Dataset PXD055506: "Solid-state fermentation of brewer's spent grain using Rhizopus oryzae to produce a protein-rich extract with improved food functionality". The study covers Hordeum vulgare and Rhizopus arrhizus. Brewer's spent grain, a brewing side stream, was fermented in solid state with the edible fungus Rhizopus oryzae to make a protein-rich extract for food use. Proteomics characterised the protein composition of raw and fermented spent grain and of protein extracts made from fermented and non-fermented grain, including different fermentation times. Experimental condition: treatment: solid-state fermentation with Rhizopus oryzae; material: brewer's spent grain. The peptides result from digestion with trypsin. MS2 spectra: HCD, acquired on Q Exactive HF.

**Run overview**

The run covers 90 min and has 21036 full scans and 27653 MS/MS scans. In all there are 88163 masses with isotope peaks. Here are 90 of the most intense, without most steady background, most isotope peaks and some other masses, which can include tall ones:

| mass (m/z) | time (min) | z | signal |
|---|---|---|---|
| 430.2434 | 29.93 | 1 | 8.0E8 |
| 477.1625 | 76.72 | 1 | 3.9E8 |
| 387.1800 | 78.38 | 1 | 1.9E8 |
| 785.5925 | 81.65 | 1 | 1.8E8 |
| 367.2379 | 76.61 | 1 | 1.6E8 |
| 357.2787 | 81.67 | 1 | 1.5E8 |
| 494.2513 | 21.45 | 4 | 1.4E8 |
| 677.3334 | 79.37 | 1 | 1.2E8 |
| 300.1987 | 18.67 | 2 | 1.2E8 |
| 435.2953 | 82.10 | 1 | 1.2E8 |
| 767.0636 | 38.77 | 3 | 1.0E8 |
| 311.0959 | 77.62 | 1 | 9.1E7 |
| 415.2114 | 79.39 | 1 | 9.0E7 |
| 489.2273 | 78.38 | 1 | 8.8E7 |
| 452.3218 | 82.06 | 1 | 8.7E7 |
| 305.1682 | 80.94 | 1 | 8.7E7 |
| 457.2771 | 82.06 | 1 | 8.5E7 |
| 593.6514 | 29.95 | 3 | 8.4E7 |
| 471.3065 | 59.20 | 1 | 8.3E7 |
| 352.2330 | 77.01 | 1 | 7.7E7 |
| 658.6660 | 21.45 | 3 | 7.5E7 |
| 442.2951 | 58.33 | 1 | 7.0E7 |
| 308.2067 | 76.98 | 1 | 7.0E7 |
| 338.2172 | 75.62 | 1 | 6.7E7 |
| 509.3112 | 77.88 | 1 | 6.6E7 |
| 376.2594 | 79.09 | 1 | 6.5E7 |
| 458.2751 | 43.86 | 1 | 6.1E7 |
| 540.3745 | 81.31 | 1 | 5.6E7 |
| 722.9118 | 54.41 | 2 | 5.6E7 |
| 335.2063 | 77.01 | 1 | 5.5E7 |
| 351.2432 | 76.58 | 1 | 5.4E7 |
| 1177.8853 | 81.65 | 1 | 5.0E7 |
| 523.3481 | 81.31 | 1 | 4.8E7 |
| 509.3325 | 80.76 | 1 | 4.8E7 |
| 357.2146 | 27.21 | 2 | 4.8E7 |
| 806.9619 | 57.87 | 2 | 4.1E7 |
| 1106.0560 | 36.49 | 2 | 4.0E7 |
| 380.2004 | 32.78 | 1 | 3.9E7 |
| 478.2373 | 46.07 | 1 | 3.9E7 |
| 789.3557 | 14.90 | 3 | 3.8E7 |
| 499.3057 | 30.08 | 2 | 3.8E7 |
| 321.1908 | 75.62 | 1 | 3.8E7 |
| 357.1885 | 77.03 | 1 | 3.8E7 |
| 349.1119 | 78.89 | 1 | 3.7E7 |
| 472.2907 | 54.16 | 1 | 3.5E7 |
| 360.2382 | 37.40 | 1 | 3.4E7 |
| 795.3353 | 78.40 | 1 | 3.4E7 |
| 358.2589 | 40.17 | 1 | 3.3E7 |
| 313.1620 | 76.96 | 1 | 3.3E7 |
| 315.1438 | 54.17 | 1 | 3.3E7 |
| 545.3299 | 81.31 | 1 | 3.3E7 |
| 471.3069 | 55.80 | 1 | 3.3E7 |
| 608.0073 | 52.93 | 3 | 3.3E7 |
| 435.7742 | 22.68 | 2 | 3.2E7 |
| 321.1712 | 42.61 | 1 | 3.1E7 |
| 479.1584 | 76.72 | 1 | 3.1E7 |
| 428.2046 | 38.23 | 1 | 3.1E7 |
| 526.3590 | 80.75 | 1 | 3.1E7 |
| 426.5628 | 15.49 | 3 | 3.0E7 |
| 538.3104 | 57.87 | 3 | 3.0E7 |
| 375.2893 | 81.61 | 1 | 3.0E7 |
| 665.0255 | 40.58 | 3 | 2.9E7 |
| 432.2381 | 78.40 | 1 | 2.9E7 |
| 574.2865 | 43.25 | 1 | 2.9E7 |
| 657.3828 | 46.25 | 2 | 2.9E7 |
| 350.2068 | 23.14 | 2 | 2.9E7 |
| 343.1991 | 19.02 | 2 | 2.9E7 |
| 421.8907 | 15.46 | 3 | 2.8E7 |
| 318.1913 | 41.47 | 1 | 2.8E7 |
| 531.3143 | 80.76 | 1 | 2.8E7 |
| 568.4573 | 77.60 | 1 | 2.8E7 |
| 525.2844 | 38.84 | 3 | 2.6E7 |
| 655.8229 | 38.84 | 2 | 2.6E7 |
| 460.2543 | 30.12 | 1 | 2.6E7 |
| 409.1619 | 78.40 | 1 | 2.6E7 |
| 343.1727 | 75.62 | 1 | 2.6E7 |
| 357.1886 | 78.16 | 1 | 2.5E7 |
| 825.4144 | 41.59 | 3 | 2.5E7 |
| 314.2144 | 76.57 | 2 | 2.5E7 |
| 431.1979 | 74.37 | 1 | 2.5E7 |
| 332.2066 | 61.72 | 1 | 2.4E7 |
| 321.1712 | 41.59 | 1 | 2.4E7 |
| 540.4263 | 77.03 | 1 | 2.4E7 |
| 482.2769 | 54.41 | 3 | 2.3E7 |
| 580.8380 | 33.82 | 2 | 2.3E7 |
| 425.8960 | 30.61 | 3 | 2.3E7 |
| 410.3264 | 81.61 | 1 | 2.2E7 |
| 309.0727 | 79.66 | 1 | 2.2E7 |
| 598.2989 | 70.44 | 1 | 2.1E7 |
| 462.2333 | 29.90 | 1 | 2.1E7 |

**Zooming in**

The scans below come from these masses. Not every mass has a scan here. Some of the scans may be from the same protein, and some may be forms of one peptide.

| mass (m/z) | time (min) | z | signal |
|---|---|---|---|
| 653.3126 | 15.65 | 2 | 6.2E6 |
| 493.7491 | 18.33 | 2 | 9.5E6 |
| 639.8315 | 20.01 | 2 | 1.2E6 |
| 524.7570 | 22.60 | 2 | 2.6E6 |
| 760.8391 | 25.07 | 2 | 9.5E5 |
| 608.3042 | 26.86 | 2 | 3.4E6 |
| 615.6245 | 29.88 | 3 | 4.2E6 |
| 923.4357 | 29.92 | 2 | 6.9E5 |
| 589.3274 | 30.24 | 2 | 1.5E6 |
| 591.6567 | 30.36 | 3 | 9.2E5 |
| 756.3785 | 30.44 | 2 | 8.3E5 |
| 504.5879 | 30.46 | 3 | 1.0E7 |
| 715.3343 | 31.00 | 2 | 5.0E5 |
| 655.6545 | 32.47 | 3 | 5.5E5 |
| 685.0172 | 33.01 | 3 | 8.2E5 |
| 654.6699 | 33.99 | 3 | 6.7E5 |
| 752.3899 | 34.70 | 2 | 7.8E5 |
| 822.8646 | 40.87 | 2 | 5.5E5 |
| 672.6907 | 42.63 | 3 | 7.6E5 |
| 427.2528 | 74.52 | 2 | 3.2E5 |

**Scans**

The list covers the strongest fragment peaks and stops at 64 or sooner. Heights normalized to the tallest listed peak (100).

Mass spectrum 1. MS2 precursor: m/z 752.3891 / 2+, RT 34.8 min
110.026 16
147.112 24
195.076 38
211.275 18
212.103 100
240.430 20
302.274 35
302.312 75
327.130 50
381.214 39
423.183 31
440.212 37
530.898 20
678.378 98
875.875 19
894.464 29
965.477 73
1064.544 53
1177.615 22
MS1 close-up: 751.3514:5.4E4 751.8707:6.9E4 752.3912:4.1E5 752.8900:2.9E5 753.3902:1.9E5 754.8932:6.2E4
Explained peaks: y1 = 147.112, y3 = 381.214, y6 = 678.378, y8 = 894.464, y9 = 965.477, y10 = 1064.544, b2 = 212.103, b3 = 327.130, b4 = 440.212, b2-NH3 = 195.076, b4-NH3 = 423.183
Leading candidate: NPDLVATDPTVSFK
Match probability: 99%
Other possibilities: none close
Source protein: 26 kDa endochitinase 1 (P11955, Hordeum vulgare)

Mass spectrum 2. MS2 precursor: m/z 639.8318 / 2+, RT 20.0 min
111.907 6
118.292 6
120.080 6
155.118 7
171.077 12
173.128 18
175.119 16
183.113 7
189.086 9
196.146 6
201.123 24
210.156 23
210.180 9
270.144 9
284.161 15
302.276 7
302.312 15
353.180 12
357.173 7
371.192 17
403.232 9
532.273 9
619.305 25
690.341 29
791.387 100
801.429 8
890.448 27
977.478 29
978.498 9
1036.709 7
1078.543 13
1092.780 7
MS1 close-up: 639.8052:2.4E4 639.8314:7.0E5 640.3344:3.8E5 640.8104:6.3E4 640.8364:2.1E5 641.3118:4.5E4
Explained peaks: y1 = 175.119, y3 = 403.232, y4 = 532.273, y5 = 619.305, y6 = 690.341, y7 = 791.387, y8 = 890.448, y9 = 977.478, y10 = 1078.543, b2 = 201.123, b2-H2O = 183.113, b3-H2O = 284.161, b4-H2O = 371.192, a2 = 173.128, internal ST-H2O = 171.077, internal ST = 189.086
Leading candidate: LSTSVTASEVER
Match probability: 99%
Other possibilities: none close
Source protein: mitochondrial processing peptidase (G6F51_006848, A0A9P7C9S3)

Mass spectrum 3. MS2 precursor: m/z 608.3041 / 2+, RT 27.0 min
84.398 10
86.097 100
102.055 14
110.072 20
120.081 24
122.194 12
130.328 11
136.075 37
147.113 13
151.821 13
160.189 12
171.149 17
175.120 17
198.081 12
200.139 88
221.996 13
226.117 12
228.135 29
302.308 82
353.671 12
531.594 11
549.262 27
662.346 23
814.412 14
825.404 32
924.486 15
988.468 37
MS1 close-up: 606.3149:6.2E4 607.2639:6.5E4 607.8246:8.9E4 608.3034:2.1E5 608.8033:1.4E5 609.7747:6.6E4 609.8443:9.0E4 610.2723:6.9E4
Explained peaks: y1 = 175.120, y5 = 549.262, y6 = 662.346, y8 = 988.468, b2 = 228.135, b7 = 825.404, a2 = 200.139, Imm-L/I = 86.097, Imm-E = 102.055, Imm-Y = 136.075
Leading candidate: NIYYITGESR
Match probability: 99%
Other possibilities: none close
Source protein: Histidine kinase/HSP90-like ATPase domain-containing protein (G6F51_001622, A0A9P6YLT6)

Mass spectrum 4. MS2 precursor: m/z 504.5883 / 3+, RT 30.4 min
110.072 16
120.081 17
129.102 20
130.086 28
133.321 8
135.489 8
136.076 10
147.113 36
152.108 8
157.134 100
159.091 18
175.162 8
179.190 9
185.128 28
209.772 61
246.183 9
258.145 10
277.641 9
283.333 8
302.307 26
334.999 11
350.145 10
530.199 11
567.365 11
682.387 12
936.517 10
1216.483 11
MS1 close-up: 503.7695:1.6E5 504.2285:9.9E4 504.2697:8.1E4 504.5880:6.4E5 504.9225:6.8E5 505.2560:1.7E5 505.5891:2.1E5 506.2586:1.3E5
Explained peaks: y1 = 147.113, y2 = 246.183, y5 = 567.365, y6 = 682.387, b2 = 185.128, y1-H2O = 129.102, y1-NH3 = 130.086, a2 = 157.134, Imm-H = 110.072, Imm-W = 159.091
Leading candidate: ALTNDWEDHLAVK
Match probability: 90%
Other possibilities: none close
Source protein: Histidine kinase/HSP90-like ATPase domain-containing protein (G6F51_001622, A0A9P6YLT6)

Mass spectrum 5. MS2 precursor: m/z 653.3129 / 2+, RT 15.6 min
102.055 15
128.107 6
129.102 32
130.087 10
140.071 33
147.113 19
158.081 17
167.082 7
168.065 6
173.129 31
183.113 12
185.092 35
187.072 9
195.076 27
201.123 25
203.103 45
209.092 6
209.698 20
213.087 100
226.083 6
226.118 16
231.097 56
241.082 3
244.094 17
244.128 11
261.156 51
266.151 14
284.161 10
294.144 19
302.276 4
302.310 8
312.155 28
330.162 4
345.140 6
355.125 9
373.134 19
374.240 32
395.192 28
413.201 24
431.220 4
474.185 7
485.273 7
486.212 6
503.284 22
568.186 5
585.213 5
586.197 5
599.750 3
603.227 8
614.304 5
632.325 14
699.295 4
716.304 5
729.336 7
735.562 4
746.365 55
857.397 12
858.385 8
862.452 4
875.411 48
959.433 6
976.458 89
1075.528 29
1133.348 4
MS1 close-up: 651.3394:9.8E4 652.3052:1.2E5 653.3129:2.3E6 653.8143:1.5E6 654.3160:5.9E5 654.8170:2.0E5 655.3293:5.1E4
Explained peaks: y1 = 147.113, y2 = 261.156, y3 = 374.240, y4 = 503.284, y5 = 632.325, y6 = 746.365, y7 = 875.411, y8 = 976.458, y9 = 1075.528, b2 = 231.097, b3 = 330.162, y1-H2O = 129.102, y1-NH3 = 130.087, y2-NH3 = 244.128, y4-H2O = 485.273, y6-NH3 = 729.336, y7-H2O = 857.397, y7-NH3 = 858.385, y8-NH3 = 959.433, b2-H2O = 213.087, b3-H2O = 312.155, b4-H2O = 413.201, a1 = 102.055, a2 = 203.103, internal TV-CO = 173.129, internal TV-H2O = 183.113, internal TV = 201.123, internal EN-H2O = 226.083, internal EN = 244.094, internal TEN = 345.140, internal ENQ[Deamidated]-H2O = 355.125, internal ENQ[Deamidated] = 373.134, internal TENQ[Deamidated] = 474.185
Leading candidate: ETVTENQ[Deamidated]ELNK
Match probability: 95%
Other possibilities: none close
Source protein: Histidine kinase/HSP90-like ATPase domain-containing protein (G6F51_001622, A0A9P6YLT6)

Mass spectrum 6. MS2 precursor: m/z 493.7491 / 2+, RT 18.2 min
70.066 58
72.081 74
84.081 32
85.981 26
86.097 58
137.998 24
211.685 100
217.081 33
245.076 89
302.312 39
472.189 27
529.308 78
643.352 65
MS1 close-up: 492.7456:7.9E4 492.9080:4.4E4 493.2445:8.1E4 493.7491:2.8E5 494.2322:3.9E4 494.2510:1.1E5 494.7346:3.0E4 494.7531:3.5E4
Explained peaks: y5 = 529.308, y6 = 643.352, b2 = 245.076, a2 = 217.081, Imm-P = 70.066, Imm-V = 72.081, Imm-L/I = 86.097
Leading candidate: DEVNPSLGR
Match probability: 85%
Other possibilities: none close
Source protein: Histidine kinase/HSP90-like ATPase domain-containing protein (G6F51_001622, A0A9P6YLT6)

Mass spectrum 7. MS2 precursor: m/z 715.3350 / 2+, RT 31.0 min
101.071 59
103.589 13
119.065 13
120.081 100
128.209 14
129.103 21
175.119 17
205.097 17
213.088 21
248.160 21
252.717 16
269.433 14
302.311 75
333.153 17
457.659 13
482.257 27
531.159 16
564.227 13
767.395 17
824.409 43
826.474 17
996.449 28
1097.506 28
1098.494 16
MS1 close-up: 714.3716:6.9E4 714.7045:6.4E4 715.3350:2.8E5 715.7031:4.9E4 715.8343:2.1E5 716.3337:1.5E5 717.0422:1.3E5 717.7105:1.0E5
Explained peaks: y2 = 248.160, y4 = 482.257, y7 = 767.395, y8 = 824.409, y10 = 996.449, y11 = 1097.506, b2 = 205.097, b3 = 333.153, y1-H2O = 129.103, Imm-Q = 101.071, Imm-F = 120.081
Leading candidate: FGQTGDGGLDFSTK
Match probability: 99%
Other possibilities: none close
Source protein: carboxypeptidase C (G6F51_000698, A0A9P7CH57)

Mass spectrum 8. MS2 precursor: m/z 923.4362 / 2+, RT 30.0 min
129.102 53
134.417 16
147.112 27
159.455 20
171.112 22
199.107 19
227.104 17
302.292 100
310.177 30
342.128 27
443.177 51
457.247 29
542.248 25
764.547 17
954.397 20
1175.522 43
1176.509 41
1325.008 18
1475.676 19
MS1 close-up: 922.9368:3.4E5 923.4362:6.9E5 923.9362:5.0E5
Explained peaks: y1 = 147.112, y2 = 310.177, y3 = 457.247, y9 = 1175.522, b2 = 199.107, b4 = 443.177, b5 = 542.248, y1-H2O = 129.102, a2 = 171.112, internal PE = 227.104, internal PED = 342.128
Leading candidate: TPEDVKPEEYAEFYK isolated at M+1
Match probability: 99%
Other possibilities: none close
Source protein: Histidine kinase/HSP90-like ATPase domain-containing protein (G6F51_001622, A0A9P6YLT6)

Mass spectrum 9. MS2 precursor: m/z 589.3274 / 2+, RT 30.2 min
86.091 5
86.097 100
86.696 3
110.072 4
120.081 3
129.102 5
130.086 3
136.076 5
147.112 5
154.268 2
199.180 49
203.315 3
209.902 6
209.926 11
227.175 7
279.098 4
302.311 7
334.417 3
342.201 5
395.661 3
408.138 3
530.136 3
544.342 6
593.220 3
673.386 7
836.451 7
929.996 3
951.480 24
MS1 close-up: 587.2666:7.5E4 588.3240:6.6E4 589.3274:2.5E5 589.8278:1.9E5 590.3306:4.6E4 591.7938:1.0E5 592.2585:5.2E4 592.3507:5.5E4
Explained peaks: y1 = 147.112, y5 = 544.342, y6 = 673.386, y7 = 836.451, y8 = 951.480, b2 = 227.175, b3 = 342.201, y1-H2O = 129.102, y1-NH3 = 130.086, a2 = 199.180, internal DY = 279.098, internal DYE = 408.138, Imm-L/I = 86.097, Imm-Y = 136.076
Leading candidate: LIDYEGQVLK
Match probability: 99%
Other possibilities: none close
Source protein: Uncharacterized protein (G6F51_004656, A0A9P6YF20)

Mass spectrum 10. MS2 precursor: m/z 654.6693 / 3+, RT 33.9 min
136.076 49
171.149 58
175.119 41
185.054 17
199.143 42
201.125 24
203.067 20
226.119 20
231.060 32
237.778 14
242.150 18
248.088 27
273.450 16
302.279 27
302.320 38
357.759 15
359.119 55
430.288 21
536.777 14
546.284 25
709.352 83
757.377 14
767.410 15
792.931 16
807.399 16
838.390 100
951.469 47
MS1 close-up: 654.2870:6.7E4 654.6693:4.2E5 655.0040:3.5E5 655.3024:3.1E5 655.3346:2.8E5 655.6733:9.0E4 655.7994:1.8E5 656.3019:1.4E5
Explained peaks: y1 = 175.119, y3 = 430.288, y6 = 807.399, b2 = 199.143, a2 = 171.149
Leading candidate: VVISPTGTIDGDFDDVRR
Match probability: 60%
Other possibilities: none close
Source protein: Cytosol aminopeptidase domain-containing protein (G6F51_003180, A0A9P6YJE4), if the peptide is right

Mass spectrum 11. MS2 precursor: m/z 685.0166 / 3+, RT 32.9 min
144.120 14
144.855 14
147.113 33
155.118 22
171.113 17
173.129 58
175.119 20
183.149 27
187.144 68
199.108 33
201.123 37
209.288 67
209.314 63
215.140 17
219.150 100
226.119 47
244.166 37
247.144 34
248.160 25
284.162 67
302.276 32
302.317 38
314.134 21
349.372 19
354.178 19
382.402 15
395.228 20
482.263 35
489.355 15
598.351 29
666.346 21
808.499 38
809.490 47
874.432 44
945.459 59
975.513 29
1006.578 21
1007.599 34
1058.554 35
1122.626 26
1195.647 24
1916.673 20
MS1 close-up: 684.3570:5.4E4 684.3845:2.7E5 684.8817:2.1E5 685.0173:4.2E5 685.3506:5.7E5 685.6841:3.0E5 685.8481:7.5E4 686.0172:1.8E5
Explained peaks: y1 = 147.113, y2 = 248.160, y3 = 395.228, y4 = 482.263, y8 = 874.432, y9 = 945.459, y10 = 1058.554, b2 = 201.123, b3-H2O = 284.162, a2 = 173.129
Leading candidate: LSTITNNNHLASSFASFTK
Match probability: 90%
Other possibilities: none close
Source protein: mitochondrial processing peptidase (G6F51_006848, A0A9P7C9S3)

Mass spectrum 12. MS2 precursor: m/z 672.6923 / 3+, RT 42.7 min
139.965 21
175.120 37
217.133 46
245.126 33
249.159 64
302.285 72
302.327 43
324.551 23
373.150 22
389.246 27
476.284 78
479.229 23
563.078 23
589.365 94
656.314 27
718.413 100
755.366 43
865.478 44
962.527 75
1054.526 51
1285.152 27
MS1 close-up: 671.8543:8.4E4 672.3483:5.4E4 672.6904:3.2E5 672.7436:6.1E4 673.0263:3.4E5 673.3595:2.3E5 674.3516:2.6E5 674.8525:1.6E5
Explained peaks: y1 = 175.120, y3 = 389.246, y4 = 476.284, y5 = 589.365, y6 = 718.413, y7 = 865.478, y8 = 962.527, b6 = 656.314, b10 = 1054.526, a2 = 249.159, internal PF-CO = 217.133, internal PF = 245.126
Leading candidate: IYNAGHVLADPFEISTLR
Match probability: 90%
Other possibilities: none close
Source protein: Cytosol aminopeptidase domain-containing protein (G6F51_003180, A0A9P6YJE4)

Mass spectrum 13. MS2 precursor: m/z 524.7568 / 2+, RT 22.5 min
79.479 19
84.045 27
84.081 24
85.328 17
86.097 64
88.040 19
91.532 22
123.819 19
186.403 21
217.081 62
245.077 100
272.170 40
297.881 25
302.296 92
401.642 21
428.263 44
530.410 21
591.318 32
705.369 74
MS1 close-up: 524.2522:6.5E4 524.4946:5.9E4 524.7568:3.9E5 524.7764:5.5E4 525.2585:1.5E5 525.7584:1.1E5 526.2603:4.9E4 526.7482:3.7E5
Explained peaks: y2 = 272.170, y4 = 428.263, y5 = 591.318, y6 = 705.369, b2 = 245.077, a1 = 88.040, a2 = 217.081, Imm-E-H2O = 84.045
Leading candidate: DEVNYGVPR
Match probability: 99%
Other possibilities: none close
Source protein: Uncharacterized protein (G6F51_011700, A0A9P6XY73)

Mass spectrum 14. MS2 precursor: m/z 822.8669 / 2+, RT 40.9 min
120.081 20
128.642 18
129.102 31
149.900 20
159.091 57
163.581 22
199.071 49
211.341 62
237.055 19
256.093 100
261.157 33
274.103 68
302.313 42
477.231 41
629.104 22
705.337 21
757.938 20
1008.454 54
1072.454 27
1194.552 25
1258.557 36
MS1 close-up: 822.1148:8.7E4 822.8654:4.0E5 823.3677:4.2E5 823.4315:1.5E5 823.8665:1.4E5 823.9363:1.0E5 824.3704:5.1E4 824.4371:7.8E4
Explained peaks: y2 = 261.157, y4 = 477.231, y6 = 705.337, y9 = 1072.454, y10 = 1258.557, b3 = 274.103, y1-H2O = 129.102, y10-CH4SO = 1194.552, b2-H2O = 199.071, b3-H2O = 256.093, Imm-W = 159.091
Leading candidate: DTGLWGM[Oxidation]YVETDNK
Match probability: 90%
Other possibilities: none close
Source protein: mitochondrial processing peptidase (G6F51_006848, A0A9P7C9S3)

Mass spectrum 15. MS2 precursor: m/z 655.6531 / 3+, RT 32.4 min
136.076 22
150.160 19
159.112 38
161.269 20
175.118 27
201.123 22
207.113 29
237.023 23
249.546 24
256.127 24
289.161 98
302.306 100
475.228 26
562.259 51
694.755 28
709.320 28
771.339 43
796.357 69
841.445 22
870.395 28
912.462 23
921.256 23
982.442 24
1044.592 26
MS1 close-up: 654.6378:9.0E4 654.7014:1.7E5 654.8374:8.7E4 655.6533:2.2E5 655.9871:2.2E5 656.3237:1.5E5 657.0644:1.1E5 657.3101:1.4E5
Explained peaks: y1 = 175.118, y2 = 289.161, y4 = 475.228, y5 = 562.259, y6 = 709.320, y7 = 796.357, y9 = 982.442, b7 = 771.339, b8 = 870.395, internal LS = 201.123
Leading candidate: FVGHTNDVLSVSFSADNR
Match probability: 99%
Other possibilities: none close
Source protein: Uncharacterized protein (G6F51_011700, A0A9P6XY73)

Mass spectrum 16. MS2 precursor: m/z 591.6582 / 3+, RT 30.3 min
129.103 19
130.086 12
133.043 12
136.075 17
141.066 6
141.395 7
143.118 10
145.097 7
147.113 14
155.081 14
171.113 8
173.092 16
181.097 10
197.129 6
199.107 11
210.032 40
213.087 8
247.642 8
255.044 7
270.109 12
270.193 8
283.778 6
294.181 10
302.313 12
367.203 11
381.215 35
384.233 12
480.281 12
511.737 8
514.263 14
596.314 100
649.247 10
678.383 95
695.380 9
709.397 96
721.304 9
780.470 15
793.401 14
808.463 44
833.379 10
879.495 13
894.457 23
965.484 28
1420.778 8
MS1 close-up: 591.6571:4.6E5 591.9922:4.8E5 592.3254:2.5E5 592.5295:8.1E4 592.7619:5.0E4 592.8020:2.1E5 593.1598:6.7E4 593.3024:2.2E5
Compared with scan 1, the neutral mass is about 269.19 Da heavier. The peaks in common include scan 1's y1, y3, y6, y8 and y9. Shifted by that mass: scan 1's b3 to 596.314 (b5 here), b4 to 709.397 (b6 here).
Explained peaks: y1 = 147.113, y2 = 294.181, y3 = 381.215, y4 = 480.281, y6 = 678.383, y7 = 793.401, y8 = 894.457, y9 = 965.484, y13++ = 695.380, b2 = 270.193, b3 = 384.233, b5 = 596.314, b6 = 709.397, b7 = 808.463, b8 = 879.495, y1-H2O = 129.103, y1-NH3 = 130.086, b3-NH3 = 367.203, a7 = 780.470, internal VA-CO = 143.118, internal AT-CO = 145.097, internal AT-H2O = 155.081, internal VA = 171.113, internal AT = 173.092, internal PT-H2O = 181.097, internal PT = 199.107, internal PD = 213.087
Leading candidate: LRNPDLVATDPTVSFK
Match probability: 99%
Other possibilities: none close
Source protein: 26 kDa endochitinase 1 (P11955, Hordeum vulgare)

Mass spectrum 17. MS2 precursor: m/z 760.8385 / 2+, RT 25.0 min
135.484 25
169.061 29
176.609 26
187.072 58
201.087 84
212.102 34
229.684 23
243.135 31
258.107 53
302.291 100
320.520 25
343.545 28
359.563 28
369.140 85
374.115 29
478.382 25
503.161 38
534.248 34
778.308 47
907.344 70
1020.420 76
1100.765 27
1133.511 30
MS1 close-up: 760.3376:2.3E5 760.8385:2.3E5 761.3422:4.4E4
Explained peaks: y4 = 534.248, y6 = 778.308, y7 = 907.344, y8 = 1020.420, y9 = 1133.511, b2 = 187.072, b3 = 258.107, b2-H2O = 169.061, b4-H2O = 369.140, internal AE = 201.087, internal EL = 243.135, internal EEDE = 503.161
Leading candidate: EGAELLEEDEEEK isolated at M+1
Match probability: 99%
Other possibilities: none close
Source protein: Histidine kinase/HSP90-like ATPase domain-containing protein (G6F51_001622, A0A9P6YLT6)

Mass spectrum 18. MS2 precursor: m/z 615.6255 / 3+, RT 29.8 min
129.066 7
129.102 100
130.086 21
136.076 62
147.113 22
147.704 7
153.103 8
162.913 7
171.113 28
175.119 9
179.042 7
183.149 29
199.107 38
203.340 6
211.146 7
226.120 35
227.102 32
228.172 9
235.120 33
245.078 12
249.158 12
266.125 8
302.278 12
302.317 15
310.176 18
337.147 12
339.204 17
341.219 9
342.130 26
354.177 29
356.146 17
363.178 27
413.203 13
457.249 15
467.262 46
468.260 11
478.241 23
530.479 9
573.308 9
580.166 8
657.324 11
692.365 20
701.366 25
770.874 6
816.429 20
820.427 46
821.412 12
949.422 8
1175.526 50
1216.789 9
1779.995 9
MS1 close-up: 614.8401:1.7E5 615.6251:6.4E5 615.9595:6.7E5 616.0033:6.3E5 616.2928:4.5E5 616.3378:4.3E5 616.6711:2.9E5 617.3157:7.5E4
Explained peaks: y1 = 147.113, y2 = 310.176, y3 = 457.249, y5 = 657.324, y7 = 949.422, y9 = 1175.526, b2 = 199.107, y1-H2O = 129.102, y1-NH3 = 130.086, a2 = 171.113, internal PED = 342.130, internal PEE = 356.146, Imm-Y = 136.076
Leading candidate: TPEDVKPEEYAEFYK
Match probability: 99%
Other possibilities: none close
Source protein: Histidine kinase/HSP90-like ATPase domain-containing protein (G6F51_001622, A0A9P6YLT6)

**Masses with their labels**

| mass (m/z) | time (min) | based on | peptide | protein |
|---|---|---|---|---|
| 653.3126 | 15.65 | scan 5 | ETVTENQ[Deamidated]ELNK | Histidine kinase/HSP90-like ATPase domain-containing protein (A0A9P6YLT6) |
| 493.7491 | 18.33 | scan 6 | DEVNPSLGR | Histidine kinase/HSP90-like ATPase domain-containing protein (A0A9P6YLT6) |
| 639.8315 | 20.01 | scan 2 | LSTSVTASEVER | mitochondrial processing peptidase (A0A9P7C9S3) |
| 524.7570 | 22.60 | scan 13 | DEVNYGVPR | Uncharacterized protein (A0A9P6XY73) |
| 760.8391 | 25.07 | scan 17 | EGAELLEEDEEEK isolated at M+1 | Histidine kinase/HSP90-like ATPase domain-containing protein (A0A9P6YLT6) |
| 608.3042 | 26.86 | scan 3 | NIYYITGESR | Histidine kinase/HSP90-like ATPase domain-containing protein (A0A9P6YLT6) |
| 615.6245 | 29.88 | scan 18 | TPEDVKPEEYAEFYK | Histidine kinase/HSP90-like ATPase domain-containing protein (A0A9P6YLT6) |
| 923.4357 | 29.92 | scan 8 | TPEDVKPEEYAEFYK isolated at M+1 | Histidine kinase/HSP90-like ATPase domain-containing protein (A0A9P6YLT6) |
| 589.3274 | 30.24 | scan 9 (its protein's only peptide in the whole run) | LIDYEGQVLK | Uncharacterized protein (A0A9P6YF20) (rests on one peptide) |
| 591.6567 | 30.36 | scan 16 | LRNPDLVATDPTVSFK | 26 kDa endochitinase 1 (P11955) |
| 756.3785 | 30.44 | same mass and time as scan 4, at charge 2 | ALTNDWEDHLAVK | Histidine kinase/HSP90-like ATPase domain-containing protein (A0A9P6YLT6) |
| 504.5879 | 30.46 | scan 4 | ALTNDWEDHLAVK | Histidine kinase/HSP90-like ATPase domain-containing protein (A0A9P6YLT6) |
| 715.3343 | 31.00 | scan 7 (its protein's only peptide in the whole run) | FGQTGDGGLDFSTK | carboxypeptidase C (A0A9P7CH57) (rests on one peptide) |
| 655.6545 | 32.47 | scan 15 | FVGHTNDVLSVSFSADNR | Uncharacterized protein (A0A9P6XY73) |
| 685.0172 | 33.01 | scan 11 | LSTITNNNHLASSFASFTK | mitochondrial processing peptidase (A0A9P7C9S3) |
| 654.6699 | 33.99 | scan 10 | VVISPTGTIDGDFDDVRR (uncertain) | Cytosol aminopeptidase domain-containing protein (A0A9P6YJE4), if the peptide is right |
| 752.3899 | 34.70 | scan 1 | NPDLVATDPTVSFK | 26 kDa endochitinase 1 (P11955) |
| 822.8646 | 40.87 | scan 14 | DTGLWGM[Oxidation]YVETDNK | mitochondrial processing peptidase (A0A9P7C9S3) |
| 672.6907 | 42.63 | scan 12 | IYNAGHVLADPFEISTLR | Cytosol aminopeptidase domain-containing protein (A0A9P6YJE4) |
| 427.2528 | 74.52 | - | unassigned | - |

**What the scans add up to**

- Scans 1 and 16: 2 peptides of 26 kDa endochitinase 1 (P11955, Hordeum vulgare). These scans cover residues 212-227 of its 318 residues.
- Scans 2, 11 and 14: 3 peptides of mitochondrial processing peptidase (G6F51_006848, A0A9P7C9S3). These scans cover residues 303-321, 325-338 and 355-366 of its 456 residues.
- Scans 3, 4, 5, 6, 8, 17 and 18: 6 peptides of Histidine kinase/HSP90-like ATPase domain-containing protein (G6F51_001622, A0A9P6YLT6). These scans cover residues 163-171, 251-261, 269-296, 459-468 and 516-528 of its 698 residues.
- Scans 13 and 15: 2 peptides of Uncharacterized protein (G6F51_011700, A0A9P6XY73). These scans cover residues 214-222 and 267-284 of its 483 residues.